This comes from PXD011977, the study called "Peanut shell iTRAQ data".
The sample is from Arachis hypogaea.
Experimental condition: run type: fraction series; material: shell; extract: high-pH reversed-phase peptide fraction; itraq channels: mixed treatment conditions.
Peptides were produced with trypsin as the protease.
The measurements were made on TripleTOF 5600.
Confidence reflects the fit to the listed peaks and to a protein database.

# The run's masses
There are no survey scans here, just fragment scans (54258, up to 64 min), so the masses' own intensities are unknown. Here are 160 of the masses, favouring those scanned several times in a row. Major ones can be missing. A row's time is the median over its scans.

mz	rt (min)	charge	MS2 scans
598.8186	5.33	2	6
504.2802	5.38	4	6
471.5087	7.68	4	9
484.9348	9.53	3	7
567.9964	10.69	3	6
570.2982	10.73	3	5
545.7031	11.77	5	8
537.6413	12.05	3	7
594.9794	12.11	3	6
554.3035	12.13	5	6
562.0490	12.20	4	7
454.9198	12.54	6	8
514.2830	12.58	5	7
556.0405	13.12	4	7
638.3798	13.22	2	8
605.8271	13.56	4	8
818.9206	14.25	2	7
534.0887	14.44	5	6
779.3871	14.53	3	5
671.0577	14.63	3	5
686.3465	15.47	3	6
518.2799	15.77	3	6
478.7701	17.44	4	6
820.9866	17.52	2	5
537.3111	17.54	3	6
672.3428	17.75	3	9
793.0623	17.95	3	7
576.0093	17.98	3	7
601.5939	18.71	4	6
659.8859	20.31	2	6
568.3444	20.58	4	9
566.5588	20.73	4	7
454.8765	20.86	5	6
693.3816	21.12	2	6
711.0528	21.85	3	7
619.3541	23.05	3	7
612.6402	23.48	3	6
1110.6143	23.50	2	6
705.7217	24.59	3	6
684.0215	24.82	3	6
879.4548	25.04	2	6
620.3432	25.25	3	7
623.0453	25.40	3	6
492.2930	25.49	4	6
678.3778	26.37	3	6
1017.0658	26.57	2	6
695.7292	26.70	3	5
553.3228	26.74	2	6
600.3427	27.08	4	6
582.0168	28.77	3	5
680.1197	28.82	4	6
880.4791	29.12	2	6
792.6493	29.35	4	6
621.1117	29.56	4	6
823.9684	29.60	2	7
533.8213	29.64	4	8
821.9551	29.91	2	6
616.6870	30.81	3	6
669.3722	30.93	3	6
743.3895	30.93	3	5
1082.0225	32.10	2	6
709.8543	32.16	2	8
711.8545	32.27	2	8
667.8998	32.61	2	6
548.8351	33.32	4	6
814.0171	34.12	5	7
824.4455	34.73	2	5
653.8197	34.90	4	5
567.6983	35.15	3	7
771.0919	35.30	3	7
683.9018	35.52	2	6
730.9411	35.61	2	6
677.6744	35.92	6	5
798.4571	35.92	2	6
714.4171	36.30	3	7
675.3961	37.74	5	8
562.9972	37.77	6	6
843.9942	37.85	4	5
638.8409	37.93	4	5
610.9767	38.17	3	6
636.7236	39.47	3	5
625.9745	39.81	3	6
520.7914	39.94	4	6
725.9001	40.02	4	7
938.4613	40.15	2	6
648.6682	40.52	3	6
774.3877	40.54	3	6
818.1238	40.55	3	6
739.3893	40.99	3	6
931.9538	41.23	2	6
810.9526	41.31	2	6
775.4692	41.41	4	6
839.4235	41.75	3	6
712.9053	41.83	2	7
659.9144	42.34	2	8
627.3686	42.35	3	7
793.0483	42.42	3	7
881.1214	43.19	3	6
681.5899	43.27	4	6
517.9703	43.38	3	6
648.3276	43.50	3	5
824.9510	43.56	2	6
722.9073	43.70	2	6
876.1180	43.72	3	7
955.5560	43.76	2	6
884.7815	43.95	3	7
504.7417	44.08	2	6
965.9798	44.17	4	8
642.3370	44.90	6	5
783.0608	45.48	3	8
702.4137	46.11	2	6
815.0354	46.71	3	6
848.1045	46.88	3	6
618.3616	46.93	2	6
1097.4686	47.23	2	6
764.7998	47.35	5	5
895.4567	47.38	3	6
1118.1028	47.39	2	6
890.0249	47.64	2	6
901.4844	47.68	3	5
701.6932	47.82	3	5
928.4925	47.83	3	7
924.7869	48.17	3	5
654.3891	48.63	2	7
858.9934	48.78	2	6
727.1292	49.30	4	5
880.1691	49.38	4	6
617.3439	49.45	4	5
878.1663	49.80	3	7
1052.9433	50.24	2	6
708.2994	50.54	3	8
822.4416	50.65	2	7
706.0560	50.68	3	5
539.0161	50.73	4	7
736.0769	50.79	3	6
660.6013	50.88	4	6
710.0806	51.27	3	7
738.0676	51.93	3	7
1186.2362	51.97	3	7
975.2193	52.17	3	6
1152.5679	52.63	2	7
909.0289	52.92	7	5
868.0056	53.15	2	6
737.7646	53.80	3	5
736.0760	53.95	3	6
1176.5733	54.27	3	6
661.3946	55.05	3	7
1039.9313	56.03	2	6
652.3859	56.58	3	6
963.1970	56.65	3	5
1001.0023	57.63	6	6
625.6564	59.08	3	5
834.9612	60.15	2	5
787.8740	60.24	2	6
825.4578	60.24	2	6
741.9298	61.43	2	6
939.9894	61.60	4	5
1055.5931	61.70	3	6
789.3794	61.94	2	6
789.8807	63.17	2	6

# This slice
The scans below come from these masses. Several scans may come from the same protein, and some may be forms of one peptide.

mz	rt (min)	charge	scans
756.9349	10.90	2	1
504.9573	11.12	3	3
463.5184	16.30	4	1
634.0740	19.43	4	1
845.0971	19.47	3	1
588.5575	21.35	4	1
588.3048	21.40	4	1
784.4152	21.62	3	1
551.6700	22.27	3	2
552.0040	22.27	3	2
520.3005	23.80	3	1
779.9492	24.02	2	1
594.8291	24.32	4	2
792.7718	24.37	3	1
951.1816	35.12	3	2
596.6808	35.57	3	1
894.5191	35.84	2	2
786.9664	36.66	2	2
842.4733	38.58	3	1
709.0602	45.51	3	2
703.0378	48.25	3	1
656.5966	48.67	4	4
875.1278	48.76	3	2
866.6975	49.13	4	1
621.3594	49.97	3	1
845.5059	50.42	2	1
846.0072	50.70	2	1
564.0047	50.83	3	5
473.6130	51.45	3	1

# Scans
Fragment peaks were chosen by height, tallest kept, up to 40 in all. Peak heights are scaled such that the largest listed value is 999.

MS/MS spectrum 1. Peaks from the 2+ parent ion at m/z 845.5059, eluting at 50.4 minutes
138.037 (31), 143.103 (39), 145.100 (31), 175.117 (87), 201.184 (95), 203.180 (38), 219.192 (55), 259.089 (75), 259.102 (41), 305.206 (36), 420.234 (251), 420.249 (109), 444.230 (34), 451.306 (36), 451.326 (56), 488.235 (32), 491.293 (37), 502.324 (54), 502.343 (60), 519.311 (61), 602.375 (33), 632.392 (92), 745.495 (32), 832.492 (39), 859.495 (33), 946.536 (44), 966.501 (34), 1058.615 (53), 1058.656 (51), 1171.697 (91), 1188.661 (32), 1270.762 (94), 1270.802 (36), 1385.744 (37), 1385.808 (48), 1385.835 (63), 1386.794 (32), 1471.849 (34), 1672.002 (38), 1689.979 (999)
Annotated peaks:
175.117  y1
502.343  y4
1058.615  y9
1171.697  y10
1270.762  y11
420.234  b1
519.311  b2
632.392  b3
832.492  b5
1188.661  b8
1385.808  b10-NH3
Plausible peptides:
1. (itraq8)-DVLLSLQDLTLR 99%

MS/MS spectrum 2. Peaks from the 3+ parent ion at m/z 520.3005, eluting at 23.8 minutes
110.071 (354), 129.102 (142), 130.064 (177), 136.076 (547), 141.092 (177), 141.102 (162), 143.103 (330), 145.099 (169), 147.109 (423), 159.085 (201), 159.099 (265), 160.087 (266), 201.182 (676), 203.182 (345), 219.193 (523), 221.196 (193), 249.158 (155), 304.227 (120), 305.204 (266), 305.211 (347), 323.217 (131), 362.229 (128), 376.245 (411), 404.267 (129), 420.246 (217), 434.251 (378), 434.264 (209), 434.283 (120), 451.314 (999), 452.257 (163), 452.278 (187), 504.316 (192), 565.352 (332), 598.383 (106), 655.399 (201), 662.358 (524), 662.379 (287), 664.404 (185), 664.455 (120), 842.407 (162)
Annotated peaks:
451.314  y1
598.383  y2
655.399  y3
434.251  b1
662.358  b3
434.283  y1-NH3
305.211  whole tag
Plausible peptides:
1. (itraq8)-EIDIEGFK(itraq8) 99%

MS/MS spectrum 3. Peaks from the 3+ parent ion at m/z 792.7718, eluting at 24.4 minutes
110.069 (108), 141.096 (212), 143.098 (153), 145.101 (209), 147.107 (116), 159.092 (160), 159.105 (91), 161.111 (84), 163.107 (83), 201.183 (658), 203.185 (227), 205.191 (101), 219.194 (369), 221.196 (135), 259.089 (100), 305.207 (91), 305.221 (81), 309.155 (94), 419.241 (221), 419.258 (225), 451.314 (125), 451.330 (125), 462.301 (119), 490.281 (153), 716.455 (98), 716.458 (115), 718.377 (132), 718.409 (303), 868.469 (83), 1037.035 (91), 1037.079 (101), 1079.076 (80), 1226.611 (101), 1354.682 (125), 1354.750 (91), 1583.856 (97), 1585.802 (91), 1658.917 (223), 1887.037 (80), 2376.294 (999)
Annotated peaks:
1658.917  y12
1887.037  y14
419.258  b1
718.409  b4
462.301  a2
159.092  imm W
Plausible peptides:
1. (itraq8)-NALDWGSRPPNVWAGK(itraq8) 90%

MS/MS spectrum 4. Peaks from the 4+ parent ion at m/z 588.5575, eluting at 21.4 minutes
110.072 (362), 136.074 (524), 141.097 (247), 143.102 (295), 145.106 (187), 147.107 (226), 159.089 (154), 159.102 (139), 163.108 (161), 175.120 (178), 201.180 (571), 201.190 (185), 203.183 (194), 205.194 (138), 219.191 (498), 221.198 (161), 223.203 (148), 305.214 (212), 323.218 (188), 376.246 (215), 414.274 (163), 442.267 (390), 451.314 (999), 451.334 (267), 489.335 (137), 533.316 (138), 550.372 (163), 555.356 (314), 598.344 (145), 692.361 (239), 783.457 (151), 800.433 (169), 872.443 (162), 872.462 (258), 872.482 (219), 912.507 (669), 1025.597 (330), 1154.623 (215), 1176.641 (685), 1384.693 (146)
Annotated peaks:
451.314  y1
598.344  y2
800.433  y4
442.267  b1
555.356  b2
783.457  b4
912.507  b5
1025.597  b6
1154.623  b7
692.361  b10^2
414.274  a1
110.072  imm H
Plausible peptides:
1. (itraq8)-HILDEIEN(deam)GGPAAMM(ox)K(itraq8) 90%

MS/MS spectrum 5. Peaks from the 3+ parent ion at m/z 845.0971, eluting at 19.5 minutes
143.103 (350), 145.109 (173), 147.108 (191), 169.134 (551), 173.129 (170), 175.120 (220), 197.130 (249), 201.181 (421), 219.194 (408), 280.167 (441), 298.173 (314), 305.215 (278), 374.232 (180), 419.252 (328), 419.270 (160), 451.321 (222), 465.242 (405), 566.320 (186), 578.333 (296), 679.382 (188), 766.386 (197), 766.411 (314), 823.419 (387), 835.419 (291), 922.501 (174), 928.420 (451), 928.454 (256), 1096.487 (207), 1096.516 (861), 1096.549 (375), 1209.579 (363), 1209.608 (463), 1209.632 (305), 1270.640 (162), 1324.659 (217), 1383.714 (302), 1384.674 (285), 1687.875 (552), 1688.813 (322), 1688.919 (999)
Annotated peaks:
451.321  y1
928.420  y5
1324.659  y9
465.242  b1
578.333  b2
679.382  b3
766.411  b4
1096.516  b8
1209.608  b9
835.419  b5-H2O
305.215  whole tag
Plausible peptides:
1. (itraq8)-C(cam)LTSSGEGLPVTVSDDC(cam)K(itraq8) 90%

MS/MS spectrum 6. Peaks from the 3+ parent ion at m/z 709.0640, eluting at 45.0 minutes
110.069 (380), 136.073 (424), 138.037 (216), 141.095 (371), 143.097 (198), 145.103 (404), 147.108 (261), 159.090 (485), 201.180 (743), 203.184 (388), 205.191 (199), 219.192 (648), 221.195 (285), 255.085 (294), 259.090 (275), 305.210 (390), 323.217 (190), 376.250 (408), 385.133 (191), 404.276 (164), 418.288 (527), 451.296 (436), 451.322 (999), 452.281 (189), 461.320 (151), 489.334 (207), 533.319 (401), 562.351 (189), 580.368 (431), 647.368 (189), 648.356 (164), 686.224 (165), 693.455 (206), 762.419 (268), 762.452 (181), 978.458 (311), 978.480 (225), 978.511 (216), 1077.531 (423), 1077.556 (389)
Annotated peaks:
451.322  y1
580.368  y2
693.455  y3
533.319  b2
648.356  b3
978.458  b6
1077.531  b7
562.351  y2-H2O
Plausible peptides:
1. (itraq8)-LN(deam)N(deam)QSDVLELLEK(itraq8) 70%
2. (itraq8)-LN(deam)NQ(deam)SDVLELLEK(itraq8) 25%

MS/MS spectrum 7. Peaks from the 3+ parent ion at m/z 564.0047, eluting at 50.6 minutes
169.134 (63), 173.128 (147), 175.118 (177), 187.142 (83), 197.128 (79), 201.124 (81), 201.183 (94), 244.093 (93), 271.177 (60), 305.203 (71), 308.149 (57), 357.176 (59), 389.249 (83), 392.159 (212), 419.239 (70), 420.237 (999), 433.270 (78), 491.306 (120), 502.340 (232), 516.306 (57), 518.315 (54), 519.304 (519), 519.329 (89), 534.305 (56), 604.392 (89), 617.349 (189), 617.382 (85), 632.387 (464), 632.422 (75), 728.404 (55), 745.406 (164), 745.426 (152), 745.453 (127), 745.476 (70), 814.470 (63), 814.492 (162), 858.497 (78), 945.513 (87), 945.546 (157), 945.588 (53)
The same neutral mass as scan 1, in a different charge state and at about the same time. The peaks in common include that scan's b1, b2, b3, y1 and y4.
Annotated peaks:
175.118  y1
389.249  y3
502.340  y4
617.349  y5
745.426  y6
858.497  y7
945.546  y8
420.237  b1
519.304  b2
632.387  b3
745.476  b4
945.588  b6
271.177  y2-NH3
814.492  b5-H2O
491.306  a2
604.392  a3
173.128  internal-LS-CO
201.124  internal-LS
244.093  internal-QD
357.176  internal-LQD
Plausible peptides:
1. (itraq8)-DVLLSLQDLTLR 99%

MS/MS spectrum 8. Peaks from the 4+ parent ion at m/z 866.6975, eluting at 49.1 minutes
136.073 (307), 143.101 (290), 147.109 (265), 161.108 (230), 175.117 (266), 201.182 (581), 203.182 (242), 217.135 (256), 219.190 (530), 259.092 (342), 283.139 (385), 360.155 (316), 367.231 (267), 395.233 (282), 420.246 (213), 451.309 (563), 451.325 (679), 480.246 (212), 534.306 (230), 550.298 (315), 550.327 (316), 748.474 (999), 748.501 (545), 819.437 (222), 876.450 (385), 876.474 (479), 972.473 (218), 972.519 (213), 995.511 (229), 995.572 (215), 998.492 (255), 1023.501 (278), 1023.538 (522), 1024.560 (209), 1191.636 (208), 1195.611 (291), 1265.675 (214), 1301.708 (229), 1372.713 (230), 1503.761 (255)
Annotated peaks:
451.325  y1
748.474  y4
819.437  b6
876.474  b7
1023.538  b8
1191.636  b10
283.139  internal-PAN
360.155  internal-PFD
Plausible peptides:
1. (itraq8)-TSGPATGFPANPFDFSAM(ox)SGLLNDPSIK(itraq8) 60%

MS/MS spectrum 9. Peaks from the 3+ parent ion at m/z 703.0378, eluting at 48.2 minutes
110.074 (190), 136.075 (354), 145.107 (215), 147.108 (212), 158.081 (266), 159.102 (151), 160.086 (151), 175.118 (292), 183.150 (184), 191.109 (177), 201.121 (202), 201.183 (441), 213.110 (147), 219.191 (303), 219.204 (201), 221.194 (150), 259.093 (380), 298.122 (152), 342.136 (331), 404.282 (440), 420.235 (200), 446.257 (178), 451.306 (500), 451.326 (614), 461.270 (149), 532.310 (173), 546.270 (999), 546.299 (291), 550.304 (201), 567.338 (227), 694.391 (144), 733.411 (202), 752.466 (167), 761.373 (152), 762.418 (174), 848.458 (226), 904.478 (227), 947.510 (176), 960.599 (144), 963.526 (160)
Annotated peaks: none
Plausible peptides: no reliable match

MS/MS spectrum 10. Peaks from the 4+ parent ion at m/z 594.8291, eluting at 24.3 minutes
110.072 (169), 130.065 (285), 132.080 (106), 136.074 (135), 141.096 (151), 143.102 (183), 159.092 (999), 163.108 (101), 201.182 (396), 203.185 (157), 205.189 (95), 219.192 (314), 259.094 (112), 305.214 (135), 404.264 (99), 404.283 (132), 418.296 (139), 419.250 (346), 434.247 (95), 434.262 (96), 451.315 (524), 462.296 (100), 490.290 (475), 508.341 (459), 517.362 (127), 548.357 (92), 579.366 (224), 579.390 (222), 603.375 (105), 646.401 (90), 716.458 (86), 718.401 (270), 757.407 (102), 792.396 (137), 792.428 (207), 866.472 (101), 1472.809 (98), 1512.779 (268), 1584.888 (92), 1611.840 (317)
Annotated peaks:
451.315  y1
508.341  y2
579.366  y3
1472.809  y11
419.250  b1
490.290  b2
603.375  b3
718.401  b4
1512.779  b11
1611.840  b12
462.296  a2
159.092  imm W
Plausible peptides:
1. (itraq8)-NALDWGSRPPNVWAGK(itraq8) 99%

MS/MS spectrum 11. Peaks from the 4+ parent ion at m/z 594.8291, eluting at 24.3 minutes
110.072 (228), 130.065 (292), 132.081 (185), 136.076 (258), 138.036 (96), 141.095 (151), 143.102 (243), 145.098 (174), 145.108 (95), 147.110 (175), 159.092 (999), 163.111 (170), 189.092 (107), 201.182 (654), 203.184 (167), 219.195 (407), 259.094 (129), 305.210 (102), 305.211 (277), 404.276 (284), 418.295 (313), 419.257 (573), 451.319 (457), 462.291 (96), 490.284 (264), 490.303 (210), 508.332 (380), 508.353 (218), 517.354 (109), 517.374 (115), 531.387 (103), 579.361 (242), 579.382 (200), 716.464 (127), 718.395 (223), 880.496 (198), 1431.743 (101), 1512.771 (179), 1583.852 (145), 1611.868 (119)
Same precursor as scan 10 and at about the same time. Recurring here: that scan's b1, b2, b4, b11, b12, y1 and y2.
Annotated peaks:
451.319  y1
508.332  y2
579.382  y3
419.257  b1
490.284  b2
718.395  b4
1512.771  b11
1611.868  b12
462.291  a2
1583.852  a12
159.092  imm W
305.211  whole tag
Plausible peptides:
1. (itraq8)-NALDWGSRPPNVWAGK(itraq8) 99%

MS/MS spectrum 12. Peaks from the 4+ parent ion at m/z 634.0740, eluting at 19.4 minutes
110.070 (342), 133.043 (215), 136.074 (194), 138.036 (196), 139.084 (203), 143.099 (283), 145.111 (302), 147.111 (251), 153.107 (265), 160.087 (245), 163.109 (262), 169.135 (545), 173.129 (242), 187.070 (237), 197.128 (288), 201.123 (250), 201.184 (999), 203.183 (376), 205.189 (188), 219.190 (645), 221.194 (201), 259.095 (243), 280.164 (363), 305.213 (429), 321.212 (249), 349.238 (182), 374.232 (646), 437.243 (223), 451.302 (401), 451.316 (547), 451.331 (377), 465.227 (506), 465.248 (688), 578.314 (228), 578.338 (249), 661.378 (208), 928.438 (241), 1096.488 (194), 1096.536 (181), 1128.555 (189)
Same neutral mass as scan 5, at another charge and at about the same time. Shared peaks include that scan's b1, b2, b8, y1 and y5.
Annotated peaks:
451.316  y1
928.438  y5
1128.555  y7
465.248  b1
578.338  b2
1096.536  b8
661.378  b3-H2O
437.243  a1
133.043  imm C(cam)
305.213  whole tag
Plausible peptides:
1. (itraq8)-C(cam)LTSSGEGLPVTVSDDC(cam)K(itraq8) 90%

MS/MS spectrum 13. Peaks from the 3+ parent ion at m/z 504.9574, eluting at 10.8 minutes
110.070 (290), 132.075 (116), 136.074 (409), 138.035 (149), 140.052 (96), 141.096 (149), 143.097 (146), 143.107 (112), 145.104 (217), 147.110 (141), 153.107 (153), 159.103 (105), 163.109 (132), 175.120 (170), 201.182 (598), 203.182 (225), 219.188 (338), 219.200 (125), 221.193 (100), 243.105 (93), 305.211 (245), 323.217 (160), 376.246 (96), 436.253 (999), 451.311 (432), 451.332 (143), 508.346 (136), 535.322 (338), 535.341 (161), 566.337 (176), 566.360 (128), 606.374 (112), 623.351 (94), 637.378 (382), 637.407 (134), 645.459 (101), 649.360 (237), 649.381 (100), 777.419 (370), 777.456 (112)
Annotated peaks:
451.311  y1
566.337  y2
637.378  y3
436.253  b1
535.322  b2
649.360  b3
777.419  b4
305.211  whole tag
Plausible peptides:
1. (itraq8)-MVNQVADK(itraq8) 99%

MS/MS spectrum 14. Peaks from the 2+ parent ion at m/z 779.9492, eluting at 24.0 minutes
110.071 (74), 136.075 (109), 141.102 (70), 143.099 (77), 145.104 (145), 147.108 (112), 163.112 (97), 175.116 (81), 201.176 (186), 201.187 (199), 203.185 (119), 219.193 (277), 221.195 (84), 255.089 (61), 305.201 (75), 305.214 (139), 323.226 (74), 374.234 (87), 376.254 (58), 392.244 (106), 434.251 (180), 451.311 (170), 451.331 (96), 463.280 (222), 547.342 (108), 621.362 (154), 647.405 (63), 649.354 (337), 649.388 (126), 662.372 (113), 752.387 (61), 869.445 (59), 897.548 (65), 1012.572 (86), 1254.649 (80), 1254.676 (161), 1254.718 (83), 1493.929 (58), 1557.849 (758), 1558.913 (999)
The same neutral mass as scan 2, at another charge and at about the same time. The peaks in common include that scan's b1, b3 and y1.
Annotated peaks:
451.311  y1
897.548  y5
1012.572  y6
434.251  b1
547.342  b2
662.372  b3
1558.913  prec
305.214  whole tag
Plausible peptides:
1. (itraq8)-EIDIEGFK(itraq8) 75%
2. (itraq8)-ELDGEFLK(itraq8) 10%

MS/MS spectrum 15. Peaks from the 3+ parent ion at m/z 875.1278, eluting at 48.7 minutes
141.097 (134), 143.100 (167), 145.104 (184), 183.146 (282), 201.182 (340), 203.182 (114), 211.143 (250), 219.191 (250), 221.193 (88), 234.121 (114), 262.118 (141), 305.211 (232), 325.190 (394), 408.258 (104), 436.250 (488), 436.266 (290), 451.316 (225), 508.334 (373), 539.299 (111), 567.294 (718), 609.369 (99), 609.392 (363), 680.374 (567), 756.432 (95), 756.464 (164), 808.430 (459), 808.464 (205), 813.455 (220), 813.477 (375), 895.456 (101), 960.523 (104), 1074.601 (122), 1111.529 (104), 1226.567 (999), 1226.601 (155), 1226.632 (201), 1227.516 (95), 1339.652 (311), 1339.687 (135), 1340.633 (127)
Annotated peaks:
451.316  y1
508.334  y2
609.392  y3
756.464  y4
813.477  y5
1074.601  y7
436.250  b1
567.294  b2
680.374  b3
808.430  b4
895.456  b5
1111.529  b7
1226.567  b8
1339.652  b9
408.258  a1
539.299  a2
211.143  internal-LP
234.121  internal-NF-CO
262.118  internal-NF
305.211  whole tag
Plausible peptides:
1. (itraq8)-MMLQSTDDLPLNFGFTGK(itraq8) 99%

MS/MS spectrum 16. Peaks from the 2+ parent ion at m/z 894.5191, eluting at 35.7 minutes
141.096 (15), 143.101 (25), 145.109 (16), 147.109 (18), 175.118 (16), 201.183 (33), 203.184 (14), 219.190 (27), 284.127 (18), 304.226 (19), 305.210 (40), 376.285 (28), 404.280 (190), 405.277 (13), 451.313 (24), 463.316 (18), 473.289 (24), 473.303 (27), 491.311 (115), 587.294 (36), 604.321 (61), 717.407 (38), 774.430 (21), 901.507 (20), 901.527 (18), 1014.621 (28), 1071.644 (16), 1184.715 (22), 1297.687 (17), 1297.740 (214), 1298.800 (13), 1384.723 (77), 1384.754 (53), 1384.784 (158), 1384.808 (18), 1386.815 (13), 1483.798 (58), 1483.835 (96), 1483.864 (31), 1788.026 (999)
Annotated peaks:
175.118  y1
604.321  y5
717.407  y6
901.527  y8
1014.621  y9
1297.740  y12
1384.754  y13
404.280  b1
491.311  b2
774.430  b5
1071.644  b8
1184.715  b9
587.294  y5-NH3
473.303  b2-H2O
376.285  a1
463.316  a2
1788.026  prec
Plausible peptides:
1. (itraq8)-VSPGEIAILPQGFR 99%

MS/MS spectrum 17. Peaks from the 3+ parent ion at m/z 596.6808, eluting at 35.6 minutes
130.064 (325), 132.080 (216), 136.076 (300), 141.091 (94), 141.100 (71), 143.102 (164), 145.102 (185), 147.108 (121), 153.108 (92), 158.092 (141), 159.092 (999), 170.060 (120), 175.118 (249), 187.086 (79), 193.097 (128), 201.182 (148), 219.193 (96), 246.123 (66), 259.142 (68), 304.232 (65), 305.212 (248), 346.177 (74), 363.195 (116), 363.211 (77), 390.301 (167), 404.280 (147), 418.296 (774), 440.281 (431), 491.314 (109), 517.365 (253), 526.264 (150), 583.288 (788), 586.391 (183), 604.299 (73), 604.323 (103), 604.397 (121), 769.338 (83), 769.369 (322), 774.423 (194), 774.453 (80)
Same neutral mass as scan 16, at another charge and at about the same time. Shared peaks include scan 16's b1, b2, b5, y1 and y5.
Annotated peaks:
175.118  y1
604.323  y5
404.280  b1
491.314  b2
774.423  b5
158.092  y1-NH3
305.212  whole tag
Plausible peptides:
1. (itraq8)-VSPGEIAILPQGFR 90%

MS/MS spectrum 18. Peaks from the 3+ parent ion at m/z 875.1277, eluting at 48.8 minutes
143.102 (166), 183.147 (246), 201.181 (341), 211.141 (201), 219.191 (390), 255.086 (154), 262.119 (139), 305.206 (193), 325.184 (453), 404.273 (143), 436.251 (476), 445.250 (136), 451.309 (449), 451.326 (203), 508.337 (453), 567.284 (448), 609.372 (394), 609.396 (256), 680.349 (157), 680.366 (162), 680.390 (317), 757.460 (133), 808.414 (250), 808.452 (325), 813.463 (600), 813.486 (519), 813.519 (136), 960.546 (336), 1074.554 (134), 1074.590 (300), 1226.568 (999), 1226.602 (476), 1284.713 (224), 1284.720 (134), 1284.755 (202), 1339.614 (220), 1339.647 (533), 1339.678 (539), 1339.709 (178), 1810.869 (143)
The same precursor as scan 15 and at about the same time. Recurring here: that scan's b3, b8, b9, y1, y2, y3, y5 and y7.
Annotated peaks:
451.326  y1
508.337  y2
609.396  y3
813.486  y5
960.546  y6
1074.590  y7
1284.720  y9
436.251  b1
567.284  b2
680.390  b3
808.452  b4
1226.568  b8
1339.647  b9
1810.869  b13
262.119  internal-NF
Plausible peptides:
1. (itraq8)-MMLQSTDDLPLNFGFTGK(itraq8) 99%

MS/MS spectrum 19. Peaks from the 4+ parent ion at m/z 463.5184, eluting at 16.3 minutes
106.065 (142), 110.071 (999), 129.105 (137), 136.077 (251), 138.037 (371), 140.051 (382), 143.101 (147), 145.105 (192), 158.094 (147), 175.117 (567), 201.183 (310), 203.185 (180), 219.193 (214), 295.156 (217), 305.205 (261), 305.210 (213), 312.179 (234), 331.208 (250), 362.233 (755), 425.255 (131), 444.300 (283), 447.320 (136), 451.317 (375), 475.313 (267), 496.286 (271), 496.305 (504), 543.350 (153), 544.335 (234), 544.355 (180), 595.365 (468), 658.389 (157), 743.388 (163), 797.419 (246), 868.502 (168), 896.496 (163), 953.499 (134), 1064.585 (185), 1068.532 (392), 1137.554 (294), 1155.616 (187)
Annotated peaks:
175.117  y1
331.208  y3
444.300  y4
743.388  b4
1064.585  b7
158.094  y1-NH3
110.071  imm H
305.210  whole tag
Plausible peptides:
1. (itraq8)-ATEHHLAPFVIGVR 90%

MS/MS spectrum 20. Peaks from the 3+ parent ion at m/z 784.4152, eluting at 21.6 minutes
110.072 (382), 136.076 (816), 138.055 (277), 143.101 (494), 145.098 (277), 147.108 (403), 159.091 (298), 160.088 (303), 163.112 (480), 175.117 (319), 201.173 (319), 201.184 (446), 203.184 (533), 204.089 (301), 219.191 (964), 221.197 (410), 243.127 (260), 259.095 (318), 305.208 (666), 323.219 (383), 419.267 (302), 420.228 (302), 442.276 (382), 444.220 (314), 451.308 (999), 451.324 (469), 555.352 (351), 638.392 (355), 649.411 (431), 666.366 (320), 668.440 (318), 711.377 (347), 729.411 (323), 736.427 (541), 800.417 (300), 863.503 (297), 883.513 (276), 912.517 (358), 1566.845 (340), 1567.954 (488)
Annotated peaks:
451.324  y1
800.417  y4
442.276  b1
555.352  b2
668.440  b3
912.517  b5
110.072  imm H
Plausible peptides:
1. (itraq8)-HILDEIEN(deam)GGPAAM(ox)MK(itraq8) 25%
2. (itraq8)-HILDEIENGGPAAM(ox)MK(itraq8) selected as M+1 20%
3. (itraq8)-HILDEIENGGPAAMM(ox)K(itraq8) selected as M+1 15%

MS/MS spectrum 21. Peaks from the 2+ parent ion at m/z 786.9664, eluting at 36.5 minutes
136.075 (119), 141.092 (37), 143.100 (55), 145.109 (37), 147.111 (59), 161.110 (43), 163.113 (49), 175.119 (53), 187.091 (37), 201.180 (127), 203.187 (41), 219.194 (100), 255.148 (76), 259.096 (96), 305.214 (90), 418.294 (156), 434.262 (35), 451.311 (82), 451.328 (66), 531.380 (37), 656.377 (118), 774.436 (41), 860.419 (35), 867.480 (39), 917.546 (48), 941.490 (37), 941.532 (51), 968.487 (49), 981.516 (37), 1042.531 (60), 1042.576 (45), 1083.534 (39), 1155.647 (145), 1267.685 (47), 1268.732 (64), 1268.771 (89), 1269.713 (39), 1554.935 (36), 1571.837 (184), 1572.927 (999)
Annotated peaks:
175.119  y1
656.377  y6
941.490  y9
1155.647  y11
418.294  b1
531.380  b2
917.546  b6
255.148  y2-NH3
1572.927  prec
305.214  whole tag
Plausible peptides:
1. (itraq8)-LLTAVDSLPSPR 90%

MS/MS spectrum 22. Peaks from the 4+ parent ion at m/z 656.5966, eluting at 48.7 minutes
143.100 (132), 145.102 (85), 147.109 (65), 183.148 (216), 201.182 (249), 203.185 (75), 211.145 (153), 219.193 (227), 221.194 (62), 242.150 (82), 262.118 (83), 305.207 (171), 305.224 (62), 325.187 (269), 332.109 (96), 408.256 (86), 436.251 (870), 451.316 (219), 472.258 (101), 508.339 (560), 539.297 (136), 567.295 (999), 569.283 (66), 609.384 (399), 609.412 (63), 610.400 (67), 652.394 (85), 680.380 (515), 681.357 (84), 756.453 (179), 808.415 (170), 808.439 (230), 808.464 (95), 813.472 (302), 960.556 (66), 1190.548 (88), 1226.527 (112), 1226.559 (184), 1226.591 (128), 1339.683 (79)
The same neutral mass as scan 18, in a different charge state and at about the same time. Shared peaks include scan 18's b3, b4, b8, y1, y2, y3, y5 and y6.
Annotated peaks:
451.316  y1
508.339  y2
609.384  y3
756.453  y4
813.472  y5
960.556  y6
436.251  b1
567.295  b2
680.380  b3
808.439  b4
1226.559  b8
472.258  y6-NH3^2
408.256  a1
539.297  a2
183.148  internal-LP-CO
211.145  internal-LP
242.150  internal-LQ
262.118  internal-NF
325.187  internal-PLN
332.109  internal-TDD
Plausible peptides:
1. (itraq8)-MMLQSTDDLPLNFGFTGK(itraq8) 99%

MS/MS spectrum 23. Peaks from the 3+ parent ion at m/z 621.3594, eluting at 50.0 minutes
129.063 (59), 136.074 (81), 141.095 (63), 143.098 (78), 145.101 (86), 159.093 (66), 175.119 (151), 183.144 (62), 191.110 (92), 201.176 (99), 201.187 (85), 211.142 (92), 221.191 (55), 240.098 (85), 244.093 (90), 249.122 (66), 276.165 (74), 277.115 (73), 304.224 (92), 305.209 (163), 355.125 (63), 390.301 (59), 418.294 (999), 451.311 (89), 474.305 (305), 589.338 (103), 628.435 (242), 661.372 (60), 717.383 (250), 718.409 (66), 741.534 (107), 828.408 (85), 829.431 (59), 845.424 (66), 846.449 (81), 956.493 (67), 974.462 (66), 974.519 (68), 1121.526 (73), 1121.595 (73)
Annotated peaks:
175.119  y1
276.165  y2
474.305  y4
589.338  y5
717.383  y7
418.294  b1
628.435  b3
828.408  y8-NH3
956.493  y9-H2O
390.301  a1
211.142  internal-PL
244.093  internal-GAD
Plausible peptides:
1. (itraq8)-IPLLFEQGADVVTR 99%

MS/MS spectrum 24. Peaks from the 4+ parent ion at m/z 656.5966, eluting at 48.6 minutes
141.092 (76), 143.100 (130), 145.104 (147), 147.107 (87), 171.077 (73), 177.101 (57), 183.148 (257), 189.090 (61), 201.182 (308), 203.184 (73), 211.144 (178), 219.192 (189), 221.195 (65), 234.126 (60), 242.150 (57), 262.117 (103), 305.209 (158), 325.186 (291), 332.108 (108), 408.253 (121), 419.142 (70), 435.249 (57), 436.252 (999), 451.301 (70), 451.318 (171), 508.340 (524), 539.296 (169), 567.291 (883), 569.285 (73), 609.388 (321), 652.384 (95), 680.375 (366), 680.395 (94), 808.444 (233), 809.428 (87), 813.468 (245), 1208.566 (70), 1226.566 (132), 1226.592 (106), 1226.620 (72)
Same precursor as scan 22 and at about the same time. Shared peaks include that scan's b2, b3, b4, b8, y1, y2, y3 and y5.
Annotated peaks:
451.318  y1
508.340  y2
609.388  y3
813.468  y5
436.252  b1
567.291  b2
680.375  b3
808.444  b4
1226.566  b8
1208.566  b8-H2O
408.253  a1
539.296  a2
652.384  a3
183.148  internal-LP-CO
211.144  internal-LP
242.150  internal-LQ
262.117  internal-NF
325.186  internal-PLN
332.108  internal-TDD
419.142  internal-STDD
Plausible peptides:
1. (itraq8)-MMLQSTDDLPLNFGFTGK(itraq8) 99%

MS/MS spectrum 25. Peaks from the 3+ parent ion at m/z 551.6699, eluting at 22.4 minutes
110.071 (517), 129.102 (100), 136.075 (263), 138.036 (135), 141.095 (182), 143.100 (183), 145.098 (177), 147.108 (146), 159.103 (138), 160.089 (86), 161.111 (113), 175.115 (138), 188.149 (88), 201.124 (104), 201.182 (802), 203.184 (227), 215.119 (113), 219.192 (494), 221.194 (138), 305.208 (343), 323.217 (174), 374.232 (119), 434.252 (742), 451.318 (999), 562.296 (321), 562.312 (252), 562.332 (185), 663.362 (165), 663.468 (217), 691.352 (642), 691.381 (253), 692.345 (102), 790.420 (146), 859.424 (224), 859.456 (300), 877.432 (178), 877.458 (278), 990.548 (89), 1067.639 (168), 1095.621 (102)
Annotated peaks:
451.318  y1
663.468  y3
434.252  b1
562.312  b2
691.352  b3
790.420  b4
877.458  b5
990.548  b6
859.456  b5-H2O
663.362  a3
Plausible peptides:
1. (itraq8)-EQEVSLLVK(itraq8) 99%

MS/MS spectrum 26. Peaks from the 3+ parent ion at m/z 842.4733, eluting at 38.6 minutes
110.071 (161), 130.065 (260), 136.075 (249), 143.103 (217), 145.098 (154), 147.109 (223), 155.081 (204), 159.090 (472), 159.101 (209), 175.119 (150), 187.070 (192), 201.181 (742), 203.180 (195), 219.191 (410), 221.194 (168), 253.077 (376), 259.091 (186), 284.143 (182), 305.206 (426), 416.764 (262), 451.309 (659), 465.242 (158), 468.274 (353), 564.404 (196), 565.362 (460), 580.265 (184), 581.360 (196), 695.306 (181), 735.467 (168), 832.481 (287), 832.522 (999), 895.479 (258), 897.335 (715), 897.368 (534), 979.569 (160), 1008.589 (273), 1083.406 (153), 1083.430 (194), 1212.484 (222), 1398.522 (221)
Annotated peaks:
564.404  y2
468.274  b1
581.360  b2
895.479  b5
110.071  imm H
136.075  imm Y
159.090  imm W
Plausible peptides:
1. (itraq8)-YIAENLPWIQYHELK(itraq8) 90%
Another precursor seems to contribute: (itraq8)-C(cam)DDSDWEGEFFPGINK(itraq8) (3+), giving y2 565.362, y4 735.467, y5 832.522, b6 1083.430, b7 1212.484

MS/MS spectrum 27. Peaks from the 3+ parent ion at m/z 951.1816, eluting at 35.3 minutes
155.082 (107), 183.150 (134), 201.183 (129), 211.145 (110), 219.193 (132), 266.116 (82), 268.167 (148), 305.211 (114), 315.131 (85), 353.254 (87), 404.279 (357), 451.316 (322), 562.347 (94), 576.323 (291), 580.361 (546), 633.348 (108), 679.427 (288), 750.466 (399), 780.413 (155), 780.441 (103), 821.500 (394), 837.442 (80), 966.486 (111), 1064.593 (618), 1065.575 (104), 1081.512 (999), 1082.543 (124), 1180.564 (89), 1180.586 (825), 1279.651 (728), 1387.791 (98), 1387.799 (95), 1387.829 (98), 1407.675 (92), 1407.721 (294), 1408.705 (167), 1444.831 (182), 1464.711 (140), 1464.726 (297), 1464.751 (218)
Annotated peaks: none
Plausible peptides: no peptide assigned

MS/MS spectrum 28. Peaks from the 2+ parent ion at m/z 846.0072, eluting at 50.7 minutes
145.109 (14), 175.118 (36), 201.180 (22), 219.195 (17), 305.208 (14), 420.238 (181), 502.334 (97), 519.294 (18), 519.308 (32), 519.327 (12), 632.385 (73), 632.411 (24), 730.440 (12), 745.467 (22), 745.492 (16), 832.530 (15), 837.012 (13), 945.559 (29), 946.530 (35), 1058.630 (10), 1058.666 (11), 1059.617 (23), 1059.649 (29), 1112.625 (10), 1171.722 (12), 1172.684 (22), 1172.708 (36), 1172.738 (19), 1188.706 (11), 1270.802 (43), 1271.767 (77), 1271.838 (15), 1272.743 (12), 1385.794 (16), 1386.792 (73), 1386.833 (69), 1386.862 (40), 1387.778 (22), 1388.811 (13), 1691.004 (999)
Compared with scan 1, this peptide measures about 1.00 Da heavier. The peaks in common include scan 1's b1, b2, b3, y1 and y4. Shifted by that mass: that scan's y9 to 1059.617, y10 to 1172.684, y11 to 1271.767.
Annotated peaks:
175.118  y1
502.334  y4
946.530  y8
1059.617  y9
1172.684  y10
1271.767  y11
420.238  b1
519.308  b2
632.385  b3
745.467  b4
1385.794  b10-H2O
1386.792  b10-NH3
Plausible peptides:
1. (itraq8)-DVLLSLQ(deam)DLTLR 80%
2. (itraq8)-DVLLSLQDLTLR selected as M+1 10%

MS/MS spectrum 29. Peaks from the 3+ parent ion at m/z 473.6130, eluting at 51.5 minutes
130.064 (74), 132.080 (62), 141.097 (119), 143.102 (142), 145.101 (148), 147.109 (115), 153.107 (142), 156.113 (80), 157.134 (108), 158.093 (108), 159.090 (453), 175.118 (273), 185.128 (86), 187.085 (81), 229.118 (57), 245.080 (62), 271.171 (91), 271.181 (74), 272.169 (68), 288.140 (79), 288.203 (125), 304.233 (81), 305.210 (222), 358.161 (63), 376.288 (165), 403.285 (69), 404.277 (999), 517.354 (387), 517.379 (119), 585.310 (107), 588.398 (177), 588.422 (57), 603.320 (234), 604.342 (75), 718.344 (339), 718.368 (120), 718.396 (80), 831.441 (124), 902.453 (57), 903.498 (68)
Annotated peaks:
175.118  y1
288.203  y2
603.320  y4
718.344  y5
404.277  b1
588.398  b3
158.093  y1-NH3
271.171  y2-NH3
585.310  y4-H2O
157.134  internal-LA-CO
185.128  internal-LA
229.118  internal-ID
159.090  imm W
305.210  whole tag
Plausible peptides:
1. (itraq8)-VLAIDEWLR 99%

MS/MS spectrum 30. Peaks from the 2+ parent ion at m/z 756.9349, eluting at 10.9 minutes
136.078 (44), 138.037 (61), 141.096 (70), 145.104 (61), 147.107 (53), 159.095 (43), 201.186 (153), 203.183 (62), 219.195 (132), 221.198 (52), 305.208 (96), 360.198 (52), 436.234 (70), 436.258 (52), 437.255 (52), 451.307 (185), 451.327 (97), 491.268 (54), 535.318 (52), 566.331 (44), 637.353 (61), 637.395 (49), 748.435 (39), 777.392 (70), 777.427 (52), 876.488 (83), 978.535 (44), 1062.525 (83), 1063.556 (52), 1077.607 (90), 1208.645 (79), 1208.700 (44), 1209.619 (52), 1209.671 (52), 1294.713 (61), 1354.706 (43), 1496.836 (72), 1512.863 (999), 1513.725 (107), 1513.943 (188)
Same neutral mass as scan 13, in a different charge state and at about the same time. Recurring here: that scan's b1, b2 and b4.
Annotated peaks:
451.327  y1
978.535  y6
1077.607  y7
436.258  b1
535.318  b2
777.427  b4
876.488  b5
748.435  prec-NH3^2
1512.863  prec
Plausible peptides:
1. (itraq8)-MVNQVADK(itraq8) 90%

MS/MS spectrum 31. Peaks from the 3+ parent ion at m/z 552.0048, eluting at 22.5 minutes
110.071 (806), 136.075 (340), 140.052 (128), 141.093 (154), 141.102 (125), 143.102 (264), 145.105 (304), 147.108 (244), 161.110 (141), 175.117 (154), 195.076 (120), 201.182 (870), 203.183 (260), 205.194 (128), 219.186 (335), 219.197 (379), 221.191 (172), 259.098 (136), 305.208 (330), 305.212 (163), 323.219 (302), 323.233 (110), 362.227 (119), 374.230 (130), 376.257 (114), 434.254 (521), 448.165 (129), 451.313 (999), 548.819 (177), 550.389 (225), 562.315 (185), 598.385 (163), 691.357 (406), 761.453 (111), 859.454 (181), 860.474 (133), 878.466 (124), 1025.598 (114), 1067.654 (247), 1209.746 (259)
Annotated peaks:
451.313  y1
550.389  y2
434.254  b1
562.315  b2
691.357  b3
859.454  b5-H2O
305.212  whole tag
Plausible peptides:
1. (itraq8)-EQEVSLLVK(itraq8) selected as M+1 99%

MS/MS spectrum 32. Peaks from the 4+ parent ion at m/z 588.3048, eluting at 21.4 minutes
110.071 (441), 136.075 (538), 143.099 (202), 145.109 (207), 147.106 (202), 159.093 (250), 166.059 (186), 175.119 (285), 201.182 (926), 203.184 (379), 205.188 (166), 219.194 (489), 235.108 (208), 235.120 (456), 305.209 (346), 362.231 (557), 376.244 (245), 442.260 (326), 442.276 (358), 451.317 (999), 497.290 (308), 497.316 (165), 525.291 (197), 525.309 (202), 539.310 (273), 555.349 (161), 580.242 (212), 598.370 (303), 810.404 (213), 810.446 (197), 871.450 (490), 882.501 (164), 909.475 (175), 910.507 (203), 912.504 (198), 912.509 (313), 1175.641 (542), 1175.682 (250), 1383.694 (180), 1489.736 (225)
Annotated peaks:
451.317  y1
442.276  b1
555.349  b2
912.509  b5
110.071  imm H
Plausible peptides:
1. (itraq8)-HILDEIENGGPAAM(ox)MK(itraq8) 50%
2. (itraq8)-HILDEIENGGPAAMM(ox)K(itraq8) 40%

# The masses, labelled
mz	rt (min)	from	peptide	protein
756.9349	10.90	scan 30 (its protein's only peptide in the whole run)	(itraq8)-MVNQVADK(itraq8)	plda2 (rests on one peptide)
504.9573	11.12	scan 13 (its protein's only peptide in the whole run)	(itraq8)-MVNQVADK(itraq8)	plda2 (rests on one peptide)
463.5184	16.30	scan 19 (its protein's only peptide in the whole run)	(itraq8)-ATEHHLAPFVIGVR	Uncharacterized protein (A0A445AJZ7) (rests on one peptide)
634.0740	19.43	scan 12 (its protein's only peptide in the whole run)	(itraq8)-C(cam)LTSSGEGLPVTVSDDC(cam)K(itraq8)	Glycoside hydrolase family 5 domain-containing protein (A0A445E6U9) (rests on one peptide)
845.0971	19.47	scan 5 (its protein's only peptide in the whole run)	(itraq8)-C(cam)LTSSGEGLPVTVSDDC(cam)K(itraq8)	Glycoside hydrolase family 5 domain-containing protein (A0A445E6U9) (rests on one peptide)
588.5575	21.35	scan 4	(itraq8)-HILDEIEN(deam)GGPAAMM(ox)K(itraq8)	Ankyrin repeat domain-containing protein 2B (A0A445CY91)
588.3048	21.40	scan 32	(itraq8)-HILDEIENGGPAAM(ox)MK(itraq8) (site uncertain)	Ankyrin repeat domain-containing protein 2B (A0A445CY91)
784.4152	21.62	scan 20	(itraq8)-HILDEIEN(deam)GGPAAM(ox)MK(itraq8) (only a guess)	Ankyrin repeat domain-containing protein 2B (A0A445CY91), if the peptide is right
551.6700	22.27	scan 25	(itraq8)-EQEVSLLVK(itraq8)	N-alpha-acetyltransferase (A0A444XCT0)
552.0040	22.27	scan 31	(itraq8)-EQEVSLLVK(itraq8) selected as M+1	N-alpha-acetyltransferase (A0A444XCT0)
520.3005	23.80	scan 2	(itraq8)-EIDIEGFK(itraq8)	NADH:ubiquinone reductase (non-electrogenic) (A0A445A5B6)
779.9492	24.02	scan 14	(itraq8)-EIDIEGFK(itraq8) (uncertain)	NADH:ubiquinone reductase (non-electrogenic) (A0A445A5B6), if the peptide is right
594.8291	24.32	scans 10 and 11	(itraq8)-NALDWGSRPPNVWAGK(itraq8)	NAD(P)H dehydrogenase (quinone) (A0A444XA92)
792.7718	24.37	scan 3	(itraq8)-NALDWGSRPPNVWAGK(itraq8)	NAD(P)H dehydrogenase (quinone) (A0A444XA92)
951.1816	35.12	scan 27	unknown	-
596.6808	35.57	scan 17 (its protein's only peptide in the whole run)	(itraq8)-VSPGEIAILPQGFR	Homogentisate 1,2-dioxygenase (A0A445A3H1) (rests on one peptide)
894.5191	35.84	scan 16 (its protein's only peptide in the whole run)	(itraq8)-VSPGEIAILPQGFR	Homogentisate 1,2-dioxygenase (A0A445A3H1) (rests on one peptide)
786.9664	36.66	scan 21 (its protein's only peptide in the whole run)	(itraq8)-LLTAVDSLPSPR	Geranylgeranyl transferase type-2 subunit alpha (A0A444XFV8) (rests on one peptide)
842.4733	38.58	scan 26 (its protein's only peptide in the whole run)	(itraq8)-YIAENLPWIQYHELK(itraq8)	AB hydrolase-1 domain-containing protein (A0A445E760) (rests on one peptide)
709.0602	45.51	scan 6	(itraq8)-LN(deam)N(deam)QSDVLELLEK(itraq8) (site uncertain)	Ankyrin repeat domain-containing protein 2B (A0A445CY91)
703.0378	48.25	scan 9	unknown	-
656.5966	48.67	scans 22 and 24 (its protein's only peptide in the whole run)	(itraq8)-MMLQSTDDLPLNFGFTGK(itraq8)	urease (A0A445B9Q6) (rests on one peptide)
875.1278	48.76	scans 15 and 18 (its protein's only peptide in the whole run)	(itraq8)-MMLQSTDDLPLNFGFTGK(itraq8)	urease (A0A445B9Q6) (rests on one peptide)
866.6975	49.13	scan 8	(itraq8)-TSGPATGFPANPFDFSAM(ox)SGLLNDPSIK(itraq8) (uncertain)	Ankyrin repeat domain-containing protein 2B (A0A445CY91), if the peptide is right
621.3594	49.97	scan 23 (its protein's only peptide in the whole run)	(itraq8)-IPLLFEQGADVVTR	TOP6B (rests on one peptide)
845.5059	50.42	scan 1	(itraq8)-DVLLSLQDLTLR	NAD(P)H dehydrogenase (quinone) (A0A444XA92)
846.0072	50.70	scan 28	(itraq8)-DVLLSLQ(deam)DLTLR (uncertain)	NAD(P)H dehydrogenase (quinone) (A0A444XA92)
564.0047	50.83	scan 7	(itraq8)-DVLLSLQDLTLR	NAD(P)H dehydrogenase (quinone) (A0A444XA92)
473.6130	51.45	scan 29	(itraq8)-VLAIDEWLR	NADH:ubiquinone reductase (non-electrogenic) (A0A445A5B6)

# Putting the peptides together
- Scans 1, 3, 7, 10, 11 and 28: 2 peptides of NAD(P)H dehydrogenase (quinone) (Ahy_B10g106271, A0A444XA92). These scans cover residues 108-123 and 186-197 of its 203 residues.
- Scans 2 and 29: 2 peptides of NADH:ubiquinone reductase (non-electrogenic) (Ahy_B03g066936, A0A445A5B6). These scans cover residues 352-360 and 445-452 of its 1145 residues. Scan 14 may belong here too.
- Scans 4, 6 and 32: 2 peptides of Ankyrin repeat domain-containing protein 2B (Ahy_A05g021723, A0A445CY91). These scans cover residues 164-179 and 329-341 of its 345 residues. Scans 8 and 20 may belong here too.